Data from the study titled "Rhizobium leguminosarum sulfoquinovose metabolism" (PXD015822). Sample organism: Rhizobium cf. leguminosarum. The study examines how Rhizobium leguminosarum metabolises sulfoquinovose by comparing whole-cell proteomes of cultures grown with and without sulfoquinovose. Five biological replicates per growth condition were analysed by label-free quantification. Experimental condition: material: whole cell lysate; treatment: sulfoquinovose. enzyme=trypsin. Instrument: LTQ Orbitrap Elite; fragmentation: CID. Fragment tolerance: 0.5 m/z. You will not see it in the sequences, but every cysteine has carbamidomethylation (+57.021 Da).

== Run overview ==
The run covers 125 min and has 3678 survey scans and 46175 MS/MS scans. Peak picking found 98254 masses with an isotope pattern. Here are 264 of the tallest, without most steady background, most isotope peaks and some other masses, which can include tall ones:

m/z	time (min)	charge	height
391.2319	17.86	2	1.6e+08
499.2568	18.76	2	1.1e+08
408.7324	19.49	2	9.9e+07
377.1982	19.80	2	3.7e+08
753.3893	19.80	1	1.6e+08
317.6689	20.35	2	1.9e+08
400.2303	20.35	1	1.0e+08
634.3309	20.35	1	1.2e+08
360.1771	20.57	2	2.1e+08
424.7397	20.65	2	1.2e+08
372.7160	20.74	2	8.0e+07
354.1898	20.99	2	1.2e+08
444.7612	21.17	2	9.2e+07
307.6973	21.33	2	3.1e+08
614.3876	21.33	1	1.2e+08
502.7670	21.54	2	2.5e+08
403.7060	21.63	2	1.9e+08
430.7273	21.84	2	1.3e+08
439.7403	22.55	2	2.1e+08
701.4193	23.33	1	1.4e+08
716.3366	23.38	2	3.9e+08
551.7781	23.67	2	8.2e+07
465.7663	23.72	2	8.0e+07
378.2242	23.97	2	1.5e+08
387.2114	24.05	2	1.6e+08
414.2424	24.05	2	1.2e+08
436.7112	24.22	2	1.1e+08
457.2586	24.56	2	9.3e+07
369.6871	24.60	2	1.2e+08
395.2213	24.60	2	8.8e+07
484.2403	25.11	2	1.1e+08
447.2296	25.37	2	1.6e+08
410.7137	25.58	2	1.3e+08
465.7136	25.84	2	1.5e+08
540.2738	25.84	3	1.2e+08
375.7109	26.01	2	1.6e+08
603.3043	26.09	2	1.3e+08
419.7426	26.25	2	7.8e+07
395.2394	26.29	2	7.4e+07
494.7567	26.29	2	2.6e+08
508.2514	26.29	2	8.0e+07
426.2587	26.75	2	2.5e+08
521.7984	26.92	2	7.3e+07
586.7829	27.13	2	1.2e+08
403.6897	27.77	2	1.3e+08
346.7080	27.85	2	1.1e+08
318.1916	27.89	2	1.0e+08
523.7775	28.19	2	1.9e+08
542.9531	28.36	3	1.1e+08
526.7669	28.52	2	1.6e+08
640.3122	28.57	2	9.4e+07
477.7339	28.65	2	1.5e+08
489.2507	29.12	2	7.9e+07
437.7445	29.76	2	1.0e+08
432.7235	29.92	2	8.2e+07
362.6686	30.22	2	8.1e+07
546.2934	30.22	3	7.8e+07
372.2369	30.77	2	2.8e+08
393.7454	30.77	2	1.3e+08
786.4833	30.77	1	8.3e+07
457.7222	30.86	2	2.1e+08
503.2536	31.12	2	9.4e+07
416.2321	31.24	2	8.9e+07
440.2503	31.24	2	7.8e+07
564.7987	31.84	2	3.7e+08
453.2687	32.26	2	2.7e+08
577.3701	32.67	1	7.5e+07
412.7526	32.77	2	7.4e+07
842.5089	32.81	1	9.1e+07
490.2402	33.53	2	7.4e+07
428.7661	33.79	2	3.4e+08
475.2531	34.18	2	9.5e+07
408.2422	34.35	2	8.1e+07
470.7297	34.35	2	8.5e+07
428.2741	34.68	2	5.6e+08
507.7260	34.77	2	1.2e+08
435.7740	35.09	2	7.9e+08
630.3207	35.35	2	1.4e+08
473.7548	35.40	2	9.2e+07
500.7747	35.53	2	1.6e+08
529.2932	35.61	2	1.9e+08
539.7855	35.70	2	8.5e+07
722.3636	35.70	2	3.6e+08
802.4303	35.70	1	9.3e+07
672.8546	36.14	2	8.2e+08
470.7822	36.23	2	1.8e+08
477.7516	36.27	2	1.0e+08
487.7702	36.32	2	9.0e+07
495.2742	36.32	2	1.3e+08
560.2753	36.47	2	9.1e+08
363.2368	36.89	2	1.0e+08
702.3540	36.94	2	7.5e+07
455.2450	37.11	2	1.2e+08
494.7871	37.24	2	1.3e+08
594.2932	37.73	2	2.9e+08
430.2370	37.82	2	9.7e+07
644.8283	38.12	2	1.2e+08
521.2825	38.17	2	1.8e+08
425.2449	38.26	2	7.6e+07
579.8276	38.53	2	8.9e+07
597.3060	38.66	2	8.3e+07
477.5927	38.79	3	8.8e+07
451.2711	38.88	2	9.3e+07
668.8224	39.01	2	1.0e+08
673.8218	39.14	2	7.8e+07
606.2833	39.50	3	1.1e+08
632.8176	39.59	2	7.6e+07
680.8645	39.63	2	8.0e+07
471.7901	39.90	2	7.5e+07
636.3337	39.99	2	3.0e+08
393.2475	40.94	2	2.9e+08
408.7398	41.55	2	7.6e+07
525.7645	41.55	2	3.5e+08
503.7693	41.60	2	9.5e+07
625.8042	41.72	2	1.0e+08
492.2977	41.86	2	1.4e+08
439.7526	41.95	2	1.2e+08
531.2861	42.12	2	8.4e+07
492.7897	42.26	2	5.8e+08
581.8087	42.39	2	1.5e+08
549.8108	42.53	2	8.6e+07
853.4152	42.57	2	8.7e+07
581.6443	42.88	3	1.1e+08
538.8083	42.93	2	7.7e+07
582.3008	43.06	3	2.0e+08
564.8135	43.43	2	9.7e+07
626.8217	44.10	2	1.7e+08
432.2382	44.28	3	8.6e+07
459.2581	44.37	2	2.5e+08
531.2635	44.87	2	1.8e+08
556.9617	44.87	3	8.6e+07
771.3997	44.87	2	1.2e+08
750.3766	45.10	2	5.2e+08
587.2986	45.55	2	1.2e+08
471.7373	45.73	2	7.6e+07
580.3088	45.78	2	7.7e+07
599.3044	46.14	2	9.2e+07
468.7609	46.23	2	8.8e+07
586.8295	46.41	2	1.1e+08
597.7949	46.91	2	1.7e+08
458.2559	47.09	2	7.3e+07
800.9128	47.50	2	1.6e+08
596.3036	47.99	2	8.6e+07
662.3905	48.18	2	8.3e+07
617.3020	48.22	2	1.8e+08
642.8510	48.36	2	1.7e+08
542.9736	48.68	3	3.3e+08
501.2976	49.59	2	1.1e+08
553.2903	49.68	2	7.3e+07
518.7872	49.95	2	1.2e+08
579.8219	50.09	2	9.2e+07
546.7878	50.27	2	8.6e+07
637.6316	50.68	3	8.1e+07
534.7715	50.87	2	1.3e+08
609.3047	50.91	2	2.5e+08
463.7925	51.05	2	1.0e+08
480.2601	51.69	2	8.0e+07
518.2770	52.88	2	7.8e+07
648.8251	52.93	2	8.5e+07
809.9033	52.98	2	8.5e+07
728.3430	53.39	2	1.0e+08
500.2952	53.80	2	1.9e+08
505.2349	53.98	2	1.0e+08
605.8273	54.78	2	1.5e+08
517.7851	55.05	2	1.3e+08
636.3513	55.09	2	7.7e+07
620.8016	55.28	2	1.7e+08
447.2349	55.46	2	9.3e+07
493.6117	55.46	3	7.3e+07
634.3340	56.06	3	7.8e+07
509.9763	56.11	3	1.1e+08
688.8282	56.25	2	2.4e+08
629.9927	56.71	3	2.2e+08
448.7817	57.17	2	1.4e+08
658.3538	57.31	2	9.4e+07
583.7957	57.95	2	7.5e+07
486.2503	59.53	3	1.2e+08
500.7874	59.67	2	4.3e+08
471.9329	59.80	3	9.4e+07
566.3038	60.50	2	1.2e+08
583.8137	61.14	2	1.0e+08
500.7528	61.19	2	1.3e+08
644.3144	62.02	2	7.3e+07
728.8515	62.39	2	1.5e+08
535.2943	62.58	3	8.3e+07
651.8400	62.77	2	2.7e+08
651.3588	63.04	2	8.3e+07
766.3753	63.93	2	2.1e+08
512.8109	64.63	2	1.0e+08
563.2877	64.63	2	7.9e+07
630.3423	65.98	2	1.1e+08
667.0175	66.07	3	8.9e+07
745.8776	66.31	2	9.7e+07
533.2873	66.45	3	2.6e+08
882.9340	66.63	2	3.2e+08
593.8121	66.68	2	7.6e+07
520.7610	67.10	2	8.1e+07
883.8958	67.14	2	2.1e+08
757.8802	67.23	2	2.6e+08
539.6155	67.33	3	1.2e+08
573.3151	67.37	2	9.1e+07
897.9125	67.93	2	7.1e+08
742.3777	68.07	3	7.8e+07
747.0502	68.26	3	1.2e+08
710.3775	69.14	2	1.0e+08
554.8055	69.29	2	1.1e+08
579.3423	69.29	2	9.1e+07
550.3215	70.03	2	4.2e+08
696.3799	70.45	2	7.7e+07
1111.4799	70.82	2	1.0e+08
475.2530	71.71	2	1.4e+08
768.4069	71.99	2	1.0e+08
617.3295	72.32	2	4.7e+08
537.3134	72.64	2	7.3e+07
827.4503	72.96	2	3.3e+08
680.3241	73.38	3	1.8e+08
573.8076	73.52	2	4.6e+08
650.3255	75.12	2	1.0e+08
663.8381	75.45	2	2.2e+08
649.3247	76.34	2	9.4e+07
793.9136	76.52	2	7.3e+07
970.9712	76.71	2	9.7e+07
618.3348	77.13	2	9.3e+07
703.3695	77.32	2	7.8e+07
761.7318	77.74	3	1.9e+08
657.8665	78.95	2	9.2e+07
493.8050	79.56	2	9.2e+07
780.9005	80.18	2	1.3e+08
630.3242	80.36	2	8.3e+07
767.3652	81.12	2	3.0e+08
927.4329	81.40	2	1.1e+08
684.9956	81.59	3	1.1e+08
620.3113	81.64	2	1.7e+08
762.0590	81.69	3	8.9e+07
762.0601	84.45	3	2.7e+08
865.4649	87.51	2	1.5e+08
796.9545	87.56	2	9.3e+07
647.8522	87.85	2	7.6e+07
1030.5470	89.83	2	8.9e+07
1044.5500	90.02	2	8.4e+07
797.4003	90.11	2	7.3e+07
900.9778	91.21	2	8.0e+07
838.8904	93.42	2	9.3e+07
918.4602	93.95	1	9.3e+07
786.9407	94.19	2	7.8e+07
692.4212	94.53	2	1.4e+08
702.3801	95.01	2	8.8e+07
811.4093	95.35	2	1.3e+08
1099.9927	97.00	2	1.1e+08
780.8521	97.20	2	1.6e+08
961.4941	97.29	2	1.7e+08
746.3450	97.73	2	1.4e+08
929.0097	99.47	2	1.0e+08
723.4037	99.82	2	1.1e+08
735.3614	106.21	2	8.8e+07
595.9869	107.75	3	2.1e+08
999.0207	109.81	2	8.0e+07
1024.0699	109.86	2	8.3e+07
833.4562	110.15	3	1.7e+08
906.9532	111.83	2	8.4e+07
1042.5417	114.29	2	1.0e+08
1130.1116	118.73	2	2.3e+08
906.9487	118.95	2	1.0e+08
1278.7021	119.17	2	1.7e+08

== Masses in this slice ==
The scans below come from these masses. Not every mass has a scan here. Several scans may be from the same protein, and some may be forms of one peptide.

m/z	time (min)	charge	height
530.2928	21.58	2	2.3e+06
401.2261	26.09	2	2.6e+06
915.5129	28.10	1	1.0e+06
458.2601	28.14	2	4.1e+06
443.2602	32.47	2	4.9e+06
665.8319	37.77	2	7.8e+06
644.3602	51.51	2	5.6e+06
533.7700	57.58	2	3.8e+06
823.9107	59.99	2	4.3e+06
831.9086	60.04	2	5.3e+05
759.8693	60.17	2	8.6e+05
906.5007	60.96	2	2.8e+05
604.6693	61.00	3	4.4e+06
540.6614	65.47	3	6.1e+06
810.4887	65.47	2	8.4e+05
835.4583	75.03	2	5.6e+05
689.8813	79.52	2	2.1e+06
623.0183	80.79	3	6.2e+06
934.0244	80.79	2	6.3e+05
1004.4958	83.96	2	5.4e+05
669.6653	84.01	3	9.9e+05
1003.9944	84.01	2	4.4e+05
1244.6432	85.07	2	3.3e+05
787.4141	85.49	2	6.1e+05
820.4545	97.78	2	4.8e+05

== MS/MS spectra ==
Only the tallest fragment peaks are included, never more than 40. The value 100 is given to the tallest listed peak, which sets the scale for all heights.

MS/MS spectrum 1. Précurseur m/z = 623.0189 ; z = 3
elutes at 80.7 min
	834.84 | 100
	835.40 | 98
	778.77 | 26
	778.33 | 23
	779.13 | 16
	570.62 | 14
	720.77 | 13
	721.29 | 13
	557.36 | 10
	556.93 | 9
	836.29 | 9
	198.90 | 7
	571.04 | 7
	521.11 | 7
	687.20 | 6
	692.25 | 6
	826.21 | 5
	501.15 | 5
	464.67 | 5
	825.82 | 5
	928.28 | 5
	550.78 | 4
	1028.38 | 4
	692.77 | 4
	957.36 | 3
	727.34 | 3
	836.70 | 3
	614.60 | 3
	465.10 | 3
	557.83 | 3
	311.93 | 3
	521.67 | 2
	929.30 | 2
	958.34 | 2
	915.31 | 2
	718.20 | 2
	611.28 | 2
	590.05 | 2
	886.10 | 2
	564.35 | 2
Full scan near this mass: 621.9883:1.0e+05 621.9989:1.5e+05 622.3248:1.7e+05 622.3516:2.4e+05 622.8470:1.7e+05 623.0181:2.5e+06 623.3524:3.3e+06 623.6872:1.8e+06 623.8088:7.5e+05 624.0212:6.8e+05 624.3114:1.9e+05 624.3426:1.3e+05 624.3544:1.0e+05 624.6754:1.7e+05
Ranking: {"VVLDGGSVVLPIFHSTAR": "confident, 99%"}
What each peak is: y5 571.04, y6 718.20, y8 928.28, y8^2 464.67, y9^2 521.11, y10^2 570.62, y13^2 692.25, y14^2 720.77, y15^2 778.77, y16^2 834.84, y16^3 556.93, b2 198.90, b3 311.93, b8 727.34, b9 826.21, y8+i 929.30

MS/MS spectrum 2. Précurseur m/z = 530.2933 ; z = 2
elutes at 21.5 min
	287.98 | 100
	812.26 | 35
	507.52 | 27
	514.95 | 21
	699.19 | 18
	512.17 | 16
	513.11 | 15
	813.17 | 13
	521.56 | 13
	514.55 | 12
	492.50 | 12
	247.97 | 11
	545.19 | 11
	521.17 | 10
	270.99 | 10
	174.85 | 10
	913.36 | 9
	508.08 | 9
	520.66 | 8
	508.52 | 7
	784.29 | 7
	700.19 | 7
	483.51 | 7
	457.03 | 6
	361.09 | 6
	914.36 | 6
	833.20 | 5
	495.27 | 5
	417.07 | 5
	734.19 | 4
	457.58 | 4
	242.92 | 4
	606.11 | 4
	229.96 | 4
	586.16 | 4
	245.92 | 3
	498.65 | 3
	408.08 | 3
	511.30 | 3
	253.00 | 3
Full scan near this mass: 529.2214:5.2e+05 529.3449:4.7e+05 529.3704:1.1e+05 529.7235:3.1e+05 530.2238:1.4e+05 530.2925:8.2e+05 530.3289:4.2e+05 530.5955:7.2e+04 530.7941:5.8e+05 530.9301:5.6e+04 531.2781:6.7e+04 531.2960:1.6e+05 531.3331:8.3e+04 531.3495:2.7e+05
Ranking: {"RGEGDALITK": "leaning, 75%"}
What each peak is: y2 247.97, y3 361.09, y5 545.19, b5 514.95, b6 586.16, b7 699.19, b8 812.26, b9 913.36, y2-H2O 229.96, a8 784.29, precursor-H2O^2 521.17, b8+i 813.17, b9+i 914.36

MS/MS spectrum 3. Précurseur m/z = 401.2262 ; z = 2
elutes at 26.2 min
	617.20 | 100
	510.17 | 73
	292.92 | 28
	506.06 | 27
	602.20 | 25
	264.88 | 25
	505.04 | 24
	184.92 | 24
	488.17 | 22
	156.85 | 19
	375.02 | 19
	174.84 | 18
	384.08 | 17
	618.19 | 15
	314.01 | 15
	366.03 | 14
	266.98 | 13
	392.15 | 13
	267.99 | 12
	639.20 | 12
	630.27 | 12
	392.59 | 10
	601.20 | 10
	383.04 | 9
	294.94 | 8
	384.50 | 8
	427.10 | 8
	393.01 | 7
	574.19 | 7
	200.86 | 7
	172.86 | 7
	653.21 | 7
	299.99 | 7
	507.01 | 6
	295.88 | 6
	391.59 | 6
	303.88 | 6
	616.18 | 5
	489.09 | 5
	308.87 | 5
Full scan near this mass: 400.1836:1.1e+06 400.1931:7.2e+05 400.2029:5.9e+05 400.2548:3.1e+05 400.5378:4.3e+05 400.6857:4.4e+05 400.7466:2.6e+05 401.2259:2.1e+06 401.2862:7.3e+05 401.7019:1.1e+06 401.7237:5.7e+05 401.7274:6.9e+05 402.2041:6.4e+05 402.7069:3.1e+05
Ranking: {"AIEIAER": "fairly confident, 90%"}
What each peak is: y1 174.84, y2 303.88, y3 375.02, y4 488.17, y5 617.20, b2 184.92, b3 314.01, b4 427.10, y5-H2O^2 299.99, precursor-H2O^2 392.15, y4+i 489.09, y5+i 618.19

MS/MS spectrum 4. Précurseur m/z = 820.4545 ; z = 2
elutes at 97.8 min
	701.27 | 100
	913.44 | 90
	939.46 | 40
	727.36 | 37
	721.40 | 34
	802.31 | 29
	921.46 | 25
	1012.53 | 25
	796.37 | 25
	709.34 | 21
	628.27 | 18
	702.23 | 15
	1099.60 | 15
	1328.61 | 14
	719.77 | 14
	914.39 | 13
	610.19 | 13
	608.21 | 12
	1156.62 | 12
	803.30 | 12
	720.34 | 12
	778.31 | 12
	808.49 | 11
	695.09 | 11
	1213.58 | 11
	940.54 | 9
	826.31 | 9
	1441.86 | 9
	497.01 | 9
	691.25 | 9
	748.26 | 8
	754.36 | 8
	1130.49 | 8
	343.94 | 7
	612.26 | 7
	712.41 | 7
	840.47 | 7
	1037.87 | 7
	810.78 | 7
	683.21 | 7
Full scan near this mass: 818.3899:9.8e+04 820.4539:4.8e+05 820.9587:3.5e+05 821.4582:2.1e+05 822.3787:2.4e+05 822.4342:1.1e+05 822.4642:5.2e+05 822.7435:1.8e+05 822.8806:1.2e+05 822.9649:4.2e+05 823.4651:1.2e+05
Against scan 1, this peptide measures about 227.14 Da lighter. The peaks in common include scan 1's b8 and b9. Shifted by that mass, divided by the ion's charge: scan 1's y5 to 343.94 (y3 here), y8 to 701.27 (y6 here), y16^2 to 721.40 (y14^2 here).
Ranking: {"VVLDGGSVVLPIFHST": "confident, 99%"}
What each peak is: y3 343.94, y6 701.27, y8 913.44, y9 1012.53, y10 1099.60, y11 1156.62, y12 1213.58, y13 1328.61, y14 1441.86, y14^2 721.40, b7 628.27, b8 727.36, b9 826.31, b10 939.46, y6-H2O 683.21, y7-H2O 796.37, y14-H2O^2 712.41, b7-H2O 610.19, b8-H2O 709.34, b9-H2O 808.49, b10-H2O 921.46, y6+i 702.23, y8+i 914.39, b10+i 940.54

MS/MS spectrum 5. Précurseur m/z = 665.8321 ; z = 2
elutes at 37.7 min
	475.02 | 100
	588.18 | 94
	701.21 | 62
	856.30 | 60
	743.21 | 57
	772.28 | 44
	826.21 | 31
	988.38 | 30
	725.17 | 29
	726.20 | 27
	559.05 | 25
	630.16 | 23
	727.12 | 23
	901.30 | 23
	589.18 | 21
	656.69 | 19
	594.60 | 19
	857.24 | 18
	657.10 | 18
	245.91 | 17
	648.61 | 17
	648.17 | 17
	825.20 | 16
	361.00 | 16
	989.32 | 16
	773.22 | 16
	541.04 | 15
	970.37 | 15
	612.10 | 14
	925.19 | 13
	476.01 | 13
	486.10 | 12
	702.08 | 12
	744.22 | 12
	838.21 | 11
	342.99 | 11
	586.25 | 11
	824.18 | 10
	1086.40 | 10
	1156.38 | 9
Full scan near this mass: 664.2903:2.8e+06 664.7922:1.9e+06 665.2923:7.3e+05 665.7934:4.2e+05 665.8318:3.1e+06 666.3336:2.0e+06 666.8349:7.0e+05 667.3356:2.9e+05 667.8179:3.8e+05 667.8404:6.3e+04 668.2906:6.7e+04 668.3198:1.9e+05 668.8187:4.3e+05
Ranking: {"AAAESEALLNDAR": "confident, 99%"}
What each peak is: y2 245.91, y3 361.00, y4 475.02, y5 588.18, y6 701.21, y7 772.28, y8 901.30, y9 988.38, y11^2 594.60, b4 342.99, b6 559.05, b7 630.16, b8 743.21, b9 856.30, b10 970.37, b12 1156.38, b6-H2O 541.04, b7-H2O 612.10, b8-H2O 725.17, b9-H2O 838.21, precursor-H2O^2 656.69, y4+i 476.01, y5+i 589.18, y6+i 702.08, b8+i 744.22, y7+i 773.22, b9+i 857.24, y9+i 989.32

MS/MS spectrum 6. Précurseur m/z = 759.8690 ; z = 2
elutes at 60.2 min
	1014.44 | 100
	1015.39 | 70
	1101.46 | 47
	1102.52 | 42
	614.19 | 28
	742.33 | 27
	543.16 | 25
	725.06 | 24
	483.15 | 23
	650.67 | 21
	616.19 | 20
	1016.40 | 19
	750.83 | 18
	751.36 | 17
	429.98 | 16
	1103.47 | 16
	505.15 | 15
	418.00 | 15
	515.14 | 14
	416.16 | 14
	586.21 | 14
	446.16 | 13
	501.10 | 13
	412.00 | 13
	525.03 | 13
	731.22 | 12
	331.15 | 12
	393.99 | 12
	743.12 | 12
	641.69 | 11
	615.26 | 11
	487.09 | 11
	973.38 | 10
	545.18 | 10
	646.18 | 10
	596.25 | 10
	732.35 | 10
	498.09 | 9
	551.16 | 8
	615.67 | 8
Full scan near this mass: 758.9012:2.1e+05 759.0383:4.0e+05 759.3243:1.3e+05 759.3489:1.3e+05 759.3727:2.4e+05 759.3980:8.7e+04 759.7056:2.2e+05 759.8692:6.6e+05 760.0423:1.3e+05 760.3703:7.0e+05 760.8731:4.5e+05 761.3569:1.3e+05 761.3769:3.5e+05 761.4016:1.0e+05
Ranking: {"FAAQSPWDAEQLR": "confident, 99%"}
What each peak is: y3 416.16, y4 545.18, y5 616.19, y6 731.22, y8 1014.44, y9 1101.46, y9^2 551.16, b4 418.00, b5 505.15, b5-H2O 487.09, precursor-H2O^2 750.83, y8+i 1015.39

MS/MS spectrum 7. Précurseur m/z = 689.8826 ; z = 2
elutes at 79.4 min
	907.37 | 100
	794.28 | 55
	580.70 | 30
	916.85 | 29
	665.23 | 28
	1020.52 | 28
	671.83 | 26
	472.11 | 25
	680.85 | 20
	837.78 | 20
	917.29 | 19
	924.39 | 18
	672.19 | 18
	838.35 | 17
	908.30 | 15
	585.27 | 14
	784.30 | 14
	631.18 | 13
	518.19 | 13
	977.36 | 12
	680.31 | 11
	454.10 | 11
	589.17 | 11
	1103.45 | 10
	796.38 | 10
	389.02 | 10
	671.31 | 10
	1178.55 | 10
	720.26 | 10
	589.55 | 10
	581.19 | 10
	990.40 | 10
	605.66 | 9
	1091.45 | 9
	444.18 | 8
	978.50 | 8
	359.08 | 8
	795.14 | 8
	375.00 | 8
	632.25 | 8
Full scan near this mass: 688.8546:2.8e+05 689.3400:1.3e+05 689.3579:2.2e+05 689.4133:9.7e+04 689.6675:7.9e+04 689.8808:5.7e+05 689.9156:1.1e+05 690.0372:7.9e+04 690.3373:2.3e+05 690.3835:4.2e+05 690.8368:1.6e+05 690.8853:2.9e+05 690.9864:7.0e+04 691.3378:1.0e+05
Ranking: {"LSSAIIEFEITR": "confident, 99%"}
What each peak is: y3 389.02, y4 518.19, y5 665.23, y6 794.28, y7 907.37, y8 1020.52, y9 1091.45, y10 1178.55, b4 359.08, b5 472.11, b6 585.27, b9 990.40, b10 1103.45, y10-H2O^2 580.70, a5 444.18, b5-H2O or y7^2 454.10, precursor-H2O^2 680.85, y6+i 795.14, y7+i 908.30

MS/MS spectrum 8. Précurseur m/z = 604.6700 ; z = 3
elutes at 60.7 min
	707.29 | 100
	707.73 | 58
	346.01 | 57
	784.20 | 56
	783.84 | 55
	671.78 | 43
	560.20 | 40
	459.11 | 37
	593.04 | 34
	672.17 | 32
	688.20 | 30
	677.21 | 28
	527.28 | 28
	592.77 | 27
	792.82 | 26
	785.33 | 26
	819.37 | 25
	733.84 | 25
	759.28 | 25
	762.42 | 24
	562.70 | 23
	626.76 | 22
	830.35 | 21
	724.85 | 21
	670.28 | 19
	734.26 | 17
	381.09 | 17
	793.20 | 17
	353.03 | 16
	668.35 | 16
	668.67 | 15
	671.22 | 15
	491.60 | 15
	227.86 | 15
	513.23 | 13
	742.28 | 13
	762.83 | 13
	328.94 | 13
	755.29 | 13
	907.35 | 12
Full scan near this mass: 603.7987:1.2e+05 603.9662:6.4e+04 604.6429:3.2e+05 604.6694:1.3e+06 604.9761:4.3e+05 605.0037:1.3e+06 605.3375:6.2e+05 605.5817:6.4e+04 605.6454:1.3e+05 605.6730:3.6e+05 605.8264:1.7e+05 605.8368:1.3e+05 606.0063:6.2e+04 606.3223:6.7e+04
Ranking: {"VKPDASSIALAAQTLGNR": "confident, 99%"}
What each peak is: y3 346.01, y4 459.11, y5 560.20, y6 688.20, y7 759.28, y8 830.35, y16^2 792.82, b10^2 491.60, b11^2 527.28, b12^2 562.70, b13^2 626.76, b14^2 677.21, b15^2 733.84, b16^2 762.42, b17^2 819.37, y6-H2O 670.28, y7-NH3 742.28, b15-H2O^2 724.85

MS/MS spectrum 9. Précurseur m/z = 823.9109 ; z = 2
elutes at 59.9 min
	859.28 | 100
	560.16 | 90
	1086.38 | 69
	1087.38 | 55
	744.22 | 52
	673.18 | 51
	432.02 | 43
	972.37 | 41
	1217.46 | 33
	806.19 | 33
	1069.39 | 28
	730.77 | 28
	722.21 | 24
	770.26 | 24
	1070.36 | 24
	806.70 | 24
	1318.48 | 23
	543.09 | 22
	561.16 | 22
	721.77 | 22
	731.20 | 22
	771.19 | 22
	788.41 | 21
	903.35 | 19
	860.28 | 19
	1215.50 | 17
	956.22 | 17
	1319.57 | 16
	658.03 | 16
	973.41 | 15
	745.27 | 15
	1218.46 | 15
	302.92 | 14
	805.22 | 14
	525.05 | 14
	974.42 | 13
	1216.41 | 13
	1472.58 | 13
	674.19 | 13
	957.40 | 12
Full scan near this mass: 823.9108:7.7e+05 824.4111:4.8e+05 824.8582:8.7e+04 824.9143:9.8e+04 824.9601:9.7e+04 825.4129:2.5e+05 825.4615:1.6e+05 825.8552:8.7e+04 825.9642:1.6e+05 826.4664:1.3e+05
Ranking: {"SVAATMNLDALQEQR": "confident, 99%"}
What each peak is: y2 302.92, y3 432.02, y4 560.16, y5 673.18, y6 744.22, y7 859.28, y8 972.37, y9 1086.38, y10 1217.46, y11 1318.48, y13^2 730.77, b6 561.16, b9 903.35, b12 1215.50, b14 1472.58, y13-H2O^2 721.77, b8-H2O 770.26, b10-H2O 956.22, b6-H2O or y4-NH3 543.09, b11-H2O or y9-NH3 1069.39, y5+i 674.19, y6+i 745.27, y7+i 860.28, b10-H2O+i 957.40, y8+i 973.41, b12+i 1216.41, y10+i 1218.46, y11+i 1319.57

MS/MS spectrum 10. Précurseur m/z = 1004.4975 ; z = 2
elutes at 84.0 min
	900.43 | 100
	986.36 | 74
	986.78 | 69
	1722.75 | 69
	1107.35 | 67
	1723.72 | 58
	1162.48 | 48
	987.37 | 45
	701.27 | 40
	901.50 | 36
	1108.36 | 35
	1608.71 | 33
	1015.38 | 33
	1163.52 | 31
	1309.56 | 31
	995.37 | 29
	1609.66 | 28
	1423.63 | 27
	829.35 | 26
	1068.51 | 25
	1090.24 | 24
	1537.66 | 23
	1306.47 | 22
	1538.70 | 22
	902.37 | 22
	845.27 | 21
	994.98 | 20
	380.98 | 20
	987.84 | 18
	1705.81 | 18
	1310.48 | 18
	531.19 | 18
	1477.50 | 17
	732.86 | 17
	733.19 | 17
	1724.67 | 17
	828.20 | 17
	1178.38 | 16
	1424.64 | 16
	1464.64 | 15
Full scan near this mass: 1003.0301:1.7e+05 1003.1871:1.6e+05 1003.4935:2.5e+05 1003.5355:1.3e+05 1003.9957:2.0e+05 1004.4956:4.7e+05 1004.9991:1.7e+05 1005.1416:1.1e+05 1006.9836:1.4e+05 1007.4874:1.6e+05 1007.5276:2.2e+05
Ranking: {"HFNANNFFDAQGLAALTR with an M+1 precursor": "confident, 99%"}
What each peak is: y5 531.19, y7 701.27, y8 829.35, y9 900.43, y10 1015.38, y11 1162.48, y12 1309.56, y13 1423.63, y14 1537.66, y15 1608.71, y16 1722.75, b7 845.27, b9 1107.35, b10 1178.38, b11 1306.47, y16-NH3 1705.81, b3-H2O 380.98, b7-NH3 828.20, b9-NH3 1090.24, precursor-H2O^2 994.98, y9+i 901.50, b9+i 1108.36, y11+i 1163.52, y12+i 1310.48, y13+i 1424.64, y14+i 1538.70, y15+i 1609.66, y16+i 1723.72

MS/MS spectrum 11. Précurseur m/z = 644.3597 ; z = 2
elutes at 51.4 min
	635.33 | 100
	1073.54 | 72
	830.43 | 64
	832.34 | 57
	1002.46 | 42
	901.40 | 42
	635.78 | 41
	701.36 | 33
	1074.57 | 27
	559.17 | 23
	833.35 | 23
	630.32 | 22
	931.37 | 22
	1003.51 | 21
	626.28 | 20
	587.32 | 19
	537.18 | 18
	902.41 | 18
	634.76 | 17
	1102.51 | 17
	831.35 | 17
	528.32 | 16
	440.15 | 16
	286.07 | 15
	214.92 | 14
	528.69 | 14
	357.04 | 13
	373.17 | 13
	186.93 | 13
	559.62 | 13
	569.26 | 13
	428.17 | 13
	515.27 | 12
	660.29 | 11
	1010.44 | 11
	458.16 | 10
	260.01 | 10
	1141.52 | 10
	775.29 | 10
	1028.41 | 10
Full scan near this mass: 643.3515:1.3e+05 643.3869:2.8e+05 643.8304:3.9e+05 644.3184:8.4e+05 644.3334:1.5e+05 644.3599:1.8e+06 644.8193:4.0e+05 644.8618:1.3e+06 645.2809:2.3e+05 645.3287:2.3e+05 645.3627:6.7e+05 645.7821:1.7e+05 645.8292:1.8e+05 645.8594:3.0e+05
Ranking: {"TLATAEADAAIIK": "confident, 99%"}
What each peak is: y2 260.01, y3 373.17, y5 515.27, y6 630.32, y7 701.36, y8 830.43, y9 901.40, y10 1002.46, y11 1073.54, y11^2 537.18, b3 286.07, b5 458.16, b6 587.32, b11 1028.41, b12 1141.52, b5-H2O 440.15, b6-H2O 569.26, b11-H2O 1010.44, precursor-H2O^2 635.33, y8+i 831.35, y9+i 902.41, y10+i 1003.51, y11+i 1074.57

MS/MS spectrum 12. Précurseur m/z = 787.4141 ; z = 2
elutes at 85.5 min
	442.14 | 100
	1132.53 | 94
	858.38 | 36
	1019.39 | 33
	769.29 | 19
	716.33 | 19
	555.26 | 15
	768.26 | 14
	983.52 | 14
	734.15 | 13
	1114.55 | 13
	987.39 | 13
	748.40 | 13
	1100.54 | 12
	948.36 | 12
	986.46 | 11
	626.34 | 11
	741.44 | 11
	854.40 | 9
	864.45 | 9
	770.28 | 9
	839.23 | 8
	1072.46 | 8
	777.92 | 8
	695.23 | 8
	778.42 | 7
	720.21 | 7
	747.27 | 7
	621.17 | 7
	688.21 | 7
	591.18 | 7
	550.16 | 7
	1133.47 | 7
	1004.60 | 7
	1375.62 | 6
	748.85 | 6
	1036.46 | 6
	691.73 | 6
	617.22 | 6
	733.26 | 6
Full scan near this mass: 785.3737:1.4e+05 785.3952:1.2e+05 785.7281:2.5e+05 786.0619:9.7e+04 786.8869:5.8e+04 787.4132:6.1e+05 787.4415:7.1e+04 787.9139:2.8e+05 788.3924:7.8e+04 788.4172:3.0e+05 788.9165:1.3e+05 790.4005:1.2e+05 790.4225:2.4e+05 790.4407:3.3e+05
Ranking: {"ALQDYELDAIPGLR": "confident, 99%"}
What each peak is: y4 442.14, y5 555.26, y6 626.34, y7 741.44, y8 854.40, y9 983.52, y12^2 695.23, b5 591.18, b6 720.21, b8 948.36, b9 1019.39, b10 1132.53, b10-H2O 1114.55, precursor-H2O^2 778.42, b10+i 1133.47

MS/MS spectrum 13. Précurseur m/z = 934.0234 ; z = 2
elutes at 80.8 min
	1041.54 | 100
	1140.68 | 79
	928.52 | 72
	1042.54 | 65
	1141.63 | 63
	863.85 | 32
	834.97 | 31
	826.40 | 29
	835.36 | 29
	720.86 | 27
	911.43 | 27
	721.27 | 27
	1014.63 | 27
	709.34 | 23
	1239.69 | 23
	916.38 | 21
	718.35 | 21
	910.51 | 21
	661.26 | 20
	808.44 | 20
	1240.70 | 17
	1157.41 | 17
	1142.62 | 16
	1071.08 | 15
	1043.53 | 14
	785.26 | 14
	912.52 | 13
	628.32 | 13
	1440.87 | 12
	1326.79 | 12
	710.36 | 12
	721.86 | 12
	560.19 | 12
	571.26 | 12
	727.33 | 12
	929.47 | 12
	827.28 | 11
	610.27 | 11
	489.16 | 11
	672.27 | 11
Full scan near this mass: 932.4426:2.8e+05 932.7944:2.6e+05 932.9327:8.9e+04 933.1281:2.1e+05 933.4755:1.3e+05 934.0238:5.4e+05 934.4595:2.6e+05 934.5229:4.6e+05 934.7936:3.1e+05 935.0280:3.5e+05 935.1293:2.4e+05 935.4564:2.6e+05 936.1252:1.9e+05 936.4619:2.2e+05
The same neutral mass as scan 1, at another charge and at about the same time. Recurring here: scan 1's b8, b9, y5, y6, y8, y14^2 and y16^2.
Ranking: {"VVLDGGSVVLPIFHSTAR": "confident, 99%"}
What each peak is: y5 571.26, y6 718.35, y8 928.52, y9 1041.54, y10 1140.68, y11 1239.69, y12 1326.79, y14 1440.87, y14^2 720.86, y16^2 834.97, b7 628.32, b8 727.33, b9 826.40, y8-H2O 910.51, y8-NH3 911.43, b7-H2O 610.27, b8-H2O 709.34, b9-H2O 808.44, b8-H2O+i 710.36, b9+i 827.28, y8-NH3+i 912.52, y8+i 929.47, y9+i 1042.54, y10+i 1141.63, y11+i 1240.70

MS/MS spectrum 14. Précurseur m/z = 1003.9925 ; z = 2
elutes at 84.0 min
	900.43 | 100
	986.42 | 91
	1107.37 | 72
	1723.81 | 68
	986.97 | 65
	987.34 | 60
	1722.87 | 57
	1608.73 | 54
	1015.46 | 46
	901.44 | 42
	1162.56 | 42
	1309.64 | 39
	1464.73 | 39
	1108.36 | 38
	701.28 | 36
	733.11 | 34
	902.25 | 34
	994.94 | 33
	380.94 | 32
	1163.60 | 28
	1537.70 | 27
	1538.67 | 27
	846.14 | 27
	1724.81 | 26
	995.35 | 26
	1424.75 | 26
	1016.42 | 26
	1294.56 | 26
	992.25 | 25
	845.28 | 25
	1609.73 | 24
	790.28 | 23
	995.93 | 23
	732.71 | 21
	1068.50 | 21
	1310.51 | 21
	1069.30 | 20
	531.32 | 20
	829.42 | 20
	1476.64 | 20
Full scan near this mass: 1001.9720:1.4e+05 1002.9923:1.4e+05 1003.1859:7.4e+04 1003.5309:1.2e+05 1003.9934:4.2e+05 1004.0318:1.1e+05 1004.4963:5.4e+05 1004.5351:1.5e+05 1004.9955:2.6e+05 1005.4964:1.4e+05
Ranking: {"HFNANNFFDAQGLAALTR": "confident, 99%"}
What each peak is: y5 531.32, y7 701.28, y8 829.42, y9 900.43, y10 1015.46, y11 1162.56, y12 1309.64, y14 1537.70, y15 1608.73, y16 1722.87, b7 845.28, b8 992.25, b9 1107.37, b13 1476.64, precursor-H2O^2 994.94, y9+i 901.44, y10+i 1016.42, b9+i 1108.36, y11+i 1163.60, y12+i 1310.51, y14+i 1538.67, y15+i 1609.73, y16+i 1723.81

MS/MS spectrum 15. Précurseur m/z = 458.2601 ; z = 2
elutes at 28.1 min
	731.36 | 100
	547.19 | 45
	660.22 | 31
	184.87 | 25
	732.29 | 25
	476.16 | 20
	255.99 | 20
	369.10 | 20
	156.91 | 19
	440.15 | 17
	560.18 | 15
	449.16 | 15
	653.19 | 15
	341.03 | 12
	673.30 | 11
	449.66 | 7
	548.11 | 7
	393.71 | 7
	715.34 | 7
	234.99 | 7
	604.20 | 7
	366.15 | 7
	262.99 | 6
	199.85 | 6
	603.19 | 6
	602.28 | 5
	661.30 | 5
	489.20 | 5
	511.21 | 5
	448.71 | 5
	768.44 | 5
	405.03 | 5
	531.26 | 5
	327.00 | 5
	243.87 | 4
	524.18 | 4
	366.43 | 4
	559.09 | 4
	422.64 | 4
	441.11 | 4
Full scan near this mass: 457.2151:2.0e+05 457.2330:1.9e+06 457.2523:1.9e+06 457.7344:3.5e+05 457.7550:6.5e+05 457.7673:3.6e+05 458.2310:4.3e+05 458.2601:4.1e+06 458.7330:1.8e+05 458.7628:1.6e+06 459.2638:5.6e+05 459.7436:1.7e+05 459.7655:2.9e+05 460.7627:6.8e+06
Ranking: {"ALAIAAEEK": "confident, 99%"}
What each peak is: y3 405.03, y4 476.16, y5 547.19, y6 660.22, y7 731.36, y7^2 366.15, y8^2 422.64, b2 184.87, b3 255.99, b4 369.10, b5 440.15, b6 511.21, a2 156.91, precursor-H2O^2 449.16, b5+i 441.11, y5+i 548.11, y6+i 661.30, y7+i 732.29

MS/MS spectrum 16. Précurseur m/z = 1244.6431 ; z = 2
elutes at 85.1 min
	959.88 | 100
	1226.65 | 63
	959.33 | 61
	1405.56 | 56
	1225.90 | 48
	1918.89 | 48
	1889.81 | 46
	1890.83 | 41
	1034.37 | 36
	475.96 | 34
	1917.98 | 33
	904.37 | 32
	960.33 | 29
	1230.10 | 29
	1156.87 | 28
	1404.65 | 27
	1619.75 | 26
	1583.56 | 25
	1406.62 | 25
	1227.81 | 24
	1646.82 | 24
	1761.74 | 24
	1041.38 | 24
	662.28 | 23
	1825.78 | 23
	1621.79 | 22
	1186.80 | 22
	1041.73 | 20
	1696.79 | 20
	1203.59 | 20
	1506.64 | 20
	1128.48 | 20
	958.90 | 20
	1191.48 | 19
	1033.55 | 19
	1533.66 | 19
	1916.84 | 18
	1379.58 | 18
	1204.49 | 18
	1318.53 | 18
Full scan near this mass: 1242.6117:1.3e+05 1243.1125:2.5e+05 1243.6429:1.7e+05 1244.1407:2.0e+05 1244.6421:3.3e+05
Ranking: {"AVQEAVGADLQSN(deam)GLELESVSLTR with an M+1 precursor": "leaning, 80%"}
What each peak is: y4 475.96, y6 662.28, y8 904.37, y9 1033.55, y11 1203.59, y12 1318.53, y13 1405.56, y14 1533.66, y15 1646.82, y16 1761.74, y18 1889.81, b16 1583.56, b17 1696.79, b18 1825.78, y10-H2O 1128.48, y11+i 1204.49, y13+i 1406.62, y18+i 1890.83

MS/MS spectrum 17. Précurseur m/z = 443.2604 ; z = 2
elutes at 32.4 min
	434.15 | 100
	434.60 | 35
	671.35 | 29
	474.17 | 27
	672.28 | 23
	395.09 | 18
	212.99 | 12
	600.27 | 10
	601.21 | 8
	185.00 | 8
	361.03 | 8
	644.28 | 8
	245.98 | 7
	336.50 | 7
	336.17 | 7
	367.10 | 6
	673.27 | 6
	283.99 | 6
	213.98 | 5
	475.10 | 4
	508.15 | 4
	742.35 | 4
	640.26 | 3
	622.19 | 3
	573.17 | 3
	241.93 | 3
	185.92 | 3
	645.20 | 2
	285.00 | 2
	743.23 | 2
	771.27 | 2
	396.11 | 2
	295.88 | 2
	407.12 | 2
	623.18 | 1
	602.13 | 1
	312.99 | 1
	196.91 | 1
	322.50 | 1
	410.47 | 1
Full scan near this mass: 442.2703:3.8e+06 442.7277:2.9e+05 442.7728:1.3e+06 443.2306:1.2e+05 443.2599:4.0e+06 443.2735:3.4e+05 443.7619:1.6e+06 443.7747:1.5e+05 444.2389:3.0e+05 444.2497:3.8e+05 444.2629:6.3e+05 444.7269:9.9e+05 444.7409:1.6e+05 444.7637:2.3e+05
Ranking: {"QIAVIDAR": "leaning, 80%"}
What each peak is: y2 245.98, y3 361.03, y4 474.17, y5 573.17, y6 644.28, b2 241.93, b6 640.26, b4-NH3 395.09, b5-NH3 508.15, b6-H2O 622.19, precursor-H2O^2 434.15, b4-NH3+i 396.11, y4+i 475.10, y6+i 645.20

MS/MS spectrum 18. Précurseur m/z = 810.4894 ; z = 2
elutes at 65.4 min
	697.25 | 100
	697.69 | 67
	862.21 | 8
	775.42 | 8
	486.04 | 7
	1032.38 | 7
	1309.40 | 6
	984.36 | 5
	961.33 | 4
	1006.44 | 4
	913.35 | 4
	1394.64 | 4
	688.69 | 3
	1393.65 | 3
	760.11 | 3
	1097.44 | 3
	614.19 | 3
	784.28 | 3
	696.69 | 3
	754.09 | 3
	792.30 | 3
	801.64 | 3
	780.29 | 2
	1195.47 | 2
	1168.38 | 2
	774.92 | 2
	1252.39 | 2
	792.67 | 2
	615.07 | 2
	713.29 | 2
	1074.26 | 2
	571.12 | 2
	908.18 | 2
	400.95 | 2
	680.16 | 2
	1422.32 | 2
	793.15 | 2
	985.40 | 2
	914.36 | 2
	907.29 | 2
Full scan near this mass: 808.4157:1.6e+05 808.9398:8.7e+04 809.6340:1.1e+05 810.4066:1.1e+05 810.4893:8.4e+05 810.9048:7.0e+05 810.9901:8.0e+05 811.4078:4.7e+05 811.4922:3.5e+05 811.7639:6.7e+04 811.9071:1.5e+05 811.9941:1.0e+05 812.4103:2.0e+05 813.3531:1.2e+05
Ranking: {"IIPQALAEAVKPIEK": "confident, 99%"}
What each peak is: y4 486.04, y5 614.19, y6 713.29, y7 784.28, y8 913.35, y9 984.36, y10 1097.44, y11 1168.38, y13 1393.65, y13^2 697.25, b9 907.29, b10 1006.44, y8+i 914.36, y9+i 985.40

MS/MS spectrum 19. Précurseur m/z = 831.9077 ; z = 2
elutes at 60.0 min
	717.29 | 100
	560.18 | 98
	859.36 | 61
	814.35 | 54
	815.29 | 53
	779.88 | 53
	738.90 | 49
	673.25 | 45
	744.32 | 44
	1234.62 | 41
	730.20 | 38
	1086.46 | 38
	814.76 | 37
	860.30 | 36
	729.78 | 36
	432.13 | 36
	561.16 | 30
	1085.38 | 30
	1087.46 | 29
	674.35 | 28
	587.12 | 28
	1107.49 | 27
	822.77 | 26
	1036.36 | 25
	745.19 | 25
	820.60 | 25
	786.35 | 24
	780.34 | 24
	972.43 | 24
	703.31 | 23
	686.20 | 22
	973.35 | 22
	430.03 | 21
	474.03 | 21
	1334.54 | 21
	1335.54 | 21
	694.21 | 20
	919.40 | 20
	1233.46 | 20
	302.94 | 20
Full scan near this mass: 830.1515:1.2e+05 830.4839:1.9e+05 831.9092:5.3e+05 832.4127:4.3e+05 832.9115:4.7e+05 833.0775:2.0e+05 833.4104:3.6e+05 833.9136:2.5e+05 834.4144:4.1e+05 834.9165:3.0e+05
Relative to scan 9, this peptide measures about 15.99 Da heavier. The peaks in common include scan 9's y3, y4, y5, y6, y7, y8 and y9. Shifted by that mass, divided by the ion's charge: scan 9's b9 to 919.40, y10 to 1233.46, y11 to 1334.54, y13^2 to 738.90.
Ranking: {"SVAATM(ox)NLDALQEQR": "confident, 99%"}
What each peak is: y3 432.13, y4 560.18, y5 673.25, y6 744.32, y7 859.36, y8 972.43, y9 1086.46, y10 1233.46, y11 1334.54, y12^2 703.31, y13^2 738.90, b9 919.40, y12-H2O^2 694.21, b8-H2O 786.35, b11-H2O 1085.38, b5 or y7^2 430.03, precursor-H2O^2 822.77, y4+i 561.16, y6+i 745.19, y7+i 860.30, y9+i 1087.46, y11+i 1335.54

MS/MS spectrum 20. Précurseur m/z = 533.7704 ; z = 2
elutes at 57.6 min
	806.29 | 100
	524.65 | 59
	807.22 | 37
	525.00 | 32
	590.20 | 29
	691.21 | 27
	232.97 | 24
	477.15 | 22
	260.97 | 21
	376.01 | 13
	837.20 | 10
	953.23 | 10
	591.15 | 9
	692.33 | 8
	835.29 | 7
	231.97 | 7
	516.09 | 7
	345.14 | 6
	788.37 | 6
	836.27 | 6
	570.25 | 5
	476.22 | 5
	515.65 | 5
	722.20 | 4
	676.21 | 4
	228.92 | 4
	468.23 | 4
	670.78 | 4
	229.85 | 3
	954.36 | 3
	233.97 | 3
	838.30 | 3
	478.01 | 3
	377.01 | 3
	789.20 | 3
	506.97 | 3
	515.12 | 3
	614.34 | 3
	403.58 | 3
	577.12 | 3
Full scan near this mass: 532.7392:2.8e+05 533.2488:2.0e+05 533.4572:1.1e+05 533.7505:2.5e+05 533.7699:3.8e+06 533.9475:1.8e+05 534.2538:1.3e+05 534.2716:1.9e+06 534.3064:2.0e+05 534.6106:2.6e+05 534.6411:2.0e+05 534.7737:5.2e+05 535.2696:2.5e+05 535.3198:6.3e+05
Ranking: {"IFDTGGMLGR": "confident, 99%"}
What each peak is: y2 231.97, y3 345.14, y4 476.22, y6 590.20, y7 691.21, y8 806.29, y8^2 403.58, y9 953.23, b2 260.97, b3 376.01, b4 477.15, b7 722.20, b8 835.29, y5-H2O 515.12, y8-H2O 788.37, a2 232.97, precursor-H2O^2 524.65, b3+i 377.01, b4+i 478.01, y7+i 692.33, y8+i 807.22, y9+i 954.36

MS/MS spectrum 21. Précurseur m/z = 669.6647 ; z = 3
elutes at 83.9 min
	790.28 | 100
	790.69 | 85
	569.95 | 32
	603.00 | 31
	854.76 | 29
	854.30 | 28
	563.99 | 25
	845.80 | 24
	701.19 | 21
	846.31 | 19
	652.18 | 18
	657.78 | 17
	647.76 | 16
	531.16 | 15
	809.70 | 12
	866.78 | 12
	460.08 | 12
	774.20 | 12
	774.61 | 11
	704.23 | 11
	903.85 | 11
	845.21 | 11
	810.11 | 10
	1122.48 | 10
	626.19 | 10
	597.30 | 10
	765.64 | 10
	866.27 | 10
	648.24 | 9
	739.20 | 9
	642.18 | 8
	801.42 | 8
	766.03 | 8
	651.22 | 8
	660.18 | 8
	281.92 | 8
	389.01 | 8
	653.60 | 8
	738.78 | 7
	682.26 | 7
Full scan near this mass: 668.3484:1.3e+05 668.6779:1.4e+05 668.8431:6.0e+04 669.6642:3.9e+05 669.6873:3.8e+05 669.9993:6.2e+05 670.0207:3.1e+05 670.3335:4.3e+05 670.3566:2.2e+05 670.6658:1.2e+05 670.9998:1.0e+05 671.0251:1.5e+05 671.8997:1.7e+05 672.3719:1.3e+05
The same neutral mass as scan 14, in a different charge state and at about the same time. Shared peaks include scan 14's b7, y5 and y7.
Ranking: {"HFNANNFFDAQGLAALTR": "fairly confident, 90%"}
What each peak is: y3 389.01, y4 460.08, y5 531.16, y7 701.19, b7 845.21, b11^2 653.60, b12^2 682.26, b13^2 739.20, b14^2 774.20, b15^2 809.70, b16^2 866.78, y6-H2O 626.19

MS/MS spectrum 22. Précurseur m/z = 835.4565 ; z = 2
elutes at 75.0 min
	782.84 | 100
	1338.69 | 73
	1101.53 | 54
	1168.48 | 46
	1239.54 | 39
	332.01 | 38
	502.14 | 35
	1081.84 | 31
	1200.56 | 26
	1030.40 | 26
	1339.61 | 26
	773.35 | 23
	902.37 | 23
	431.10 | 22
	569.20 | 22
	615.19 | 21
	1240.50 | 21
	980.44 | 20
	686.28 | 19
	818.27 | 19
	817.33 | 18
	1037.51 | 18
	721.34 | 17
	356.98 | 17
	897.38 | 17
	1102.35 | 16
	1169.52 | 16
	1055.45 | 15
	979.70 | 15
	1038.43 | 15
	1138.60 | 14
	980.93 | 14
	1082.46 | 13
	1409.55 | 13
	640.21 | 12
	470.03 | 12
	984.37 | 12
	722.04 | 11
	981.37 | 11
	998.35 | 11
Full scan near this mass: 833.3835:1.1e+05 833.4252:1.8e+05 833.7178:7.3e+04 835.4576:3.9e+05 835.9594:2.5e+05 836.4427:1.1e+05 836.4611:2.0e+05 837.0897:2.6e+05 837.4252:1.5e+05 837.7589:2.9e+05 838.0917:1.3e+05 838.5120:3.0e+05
Ranking: {"DLQIVAQESAIAVANK": "confident, 99%"}
What each peak is: y3 332.01, y4 431.10, y5 502.14, y6 615.19, y7 686.28, y8 773.35, y9 902.37, y10 1030.40, y11 1101.53, y12 1200.56, y14^2 721.34, b3 356.98, b4 470.03, b5 569.20, b6 640.21, b8 897.38, b9 984.37, b10 1055.45, b11 1168.48, b12 1239.54, b13 1338.69, b14 1409.55, y11+i 1102.35, b11+i 1169.52, b12+i 1240.50, b13+i 1339.61

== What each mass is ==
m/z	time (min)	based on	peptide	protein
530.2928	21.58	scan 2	RGEGDALITK (uncertain)	Flotillin (A0A179BS93), if the peptide is right
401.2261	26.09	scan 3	AIEIAER	Flotillin (A0A179BS93)
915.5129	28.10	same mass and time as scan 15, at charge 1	ALAIAAEEK	Flotillin (A0A179BS93)
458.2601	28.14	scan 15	ALAIAAEEK	Flotillin (A0A179BS93)
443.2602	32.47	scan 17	QIAVIDAR (uncertain)	Flotillin (A0A179BS93), if the peptide is right
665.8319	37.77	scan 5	AAAESEALLNDAR	Flotillin (A0A179BS93)
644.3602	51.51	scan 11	TLATAEADAAIIK	Flotillin (A0A179BS93)
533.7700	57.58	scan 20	IFDTGGMLGR	Flotillin (A0A179BS93)
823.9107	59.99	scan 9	SVAATMNLDALQEQR	Flotillin (A0A179BS93)
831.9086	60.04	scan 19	SVAATM(ox)NLDALQEQR	Flotillin (A0A179BS93)
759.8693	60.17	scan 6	FAAQSPWDAEQLR	LuxR family transcriptional regulator (A0A179BXA7)
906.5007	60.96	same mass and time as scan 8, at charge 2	VKPDASSIALAAQTLGNR	Flotillin (A0A179BS93)
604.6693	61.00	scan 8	VKPDASSIALAAQTLGNR	Flotillin (A0A179BS93)
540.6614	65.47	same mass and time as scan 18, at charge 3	IIPQALAEAVKPIEK	Flotillin (A0A179BS93)
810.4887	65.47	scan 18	IIPQALAEAVKPIEK	Flotillin (A0A179BS93)
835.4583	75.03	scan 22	DLQIVAQESAIAVANK	Flotillin (A0A179BS93)
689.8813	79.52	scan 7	LSSAIIEFEITR	Flotillin (A0A179BS93)
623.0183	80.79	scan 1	VVLDGGSVVLPIFHSTAR	Flotillin (A0A179BS93)
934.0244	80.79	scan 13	VVLDGGSVVLPIFHSTAR	Flotillin (A0A179BS93)
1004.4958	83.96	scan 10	HFNANNFFDAQGLAALTR with an M+1 precursor	Flotillin (A0A179BS93)
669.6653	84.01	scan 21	HFNANNFFDAQGLAALTR	Flotillin (A0A179BS93)
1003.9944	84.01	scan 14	HFNANNFFDAQGLAALTR	Flotillin (A0A179BS93)
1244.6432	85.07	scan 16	AVQEAVGADLQSN(deam)GLELESVSLTR with an M+1 precursor (uncertain)	Flotillin (A0A179BS93), if the peptide is right
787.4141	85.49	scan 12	ALQDYELDAIPGLR	LuxR family transcriptional regulator (A0A179BXA7)
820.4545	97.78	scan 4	VVLDGGSVVLPIFHST	Flotillin (A0A179BS93)

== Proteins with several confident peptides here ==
- Scans 1, 3, 4, 5, 7, 8, 9, 10, 11, 13, 14, 15, 18, 19, 20, 21 and 22: 13 peptides of Flotillin (A4U53_02780, A0A179BS93, Rhizobium leguminosarum). These scans cover residues 46-63, 99-116, 137-151, 188-205, 319-334, 350-358, 364-370, 410-422, 432-444, 447-458, 463-477 and 483-492 of its 585 residues. Scans 2, 16 and 17 may belong here too.
- Scans 6 and 12: 2 peptides of LuxR family transcriptional regulator (A4U53_16510, A0A179BXA7, Rhizobium leguminosarum). These scans cover residues 56-82 of its 388 residues.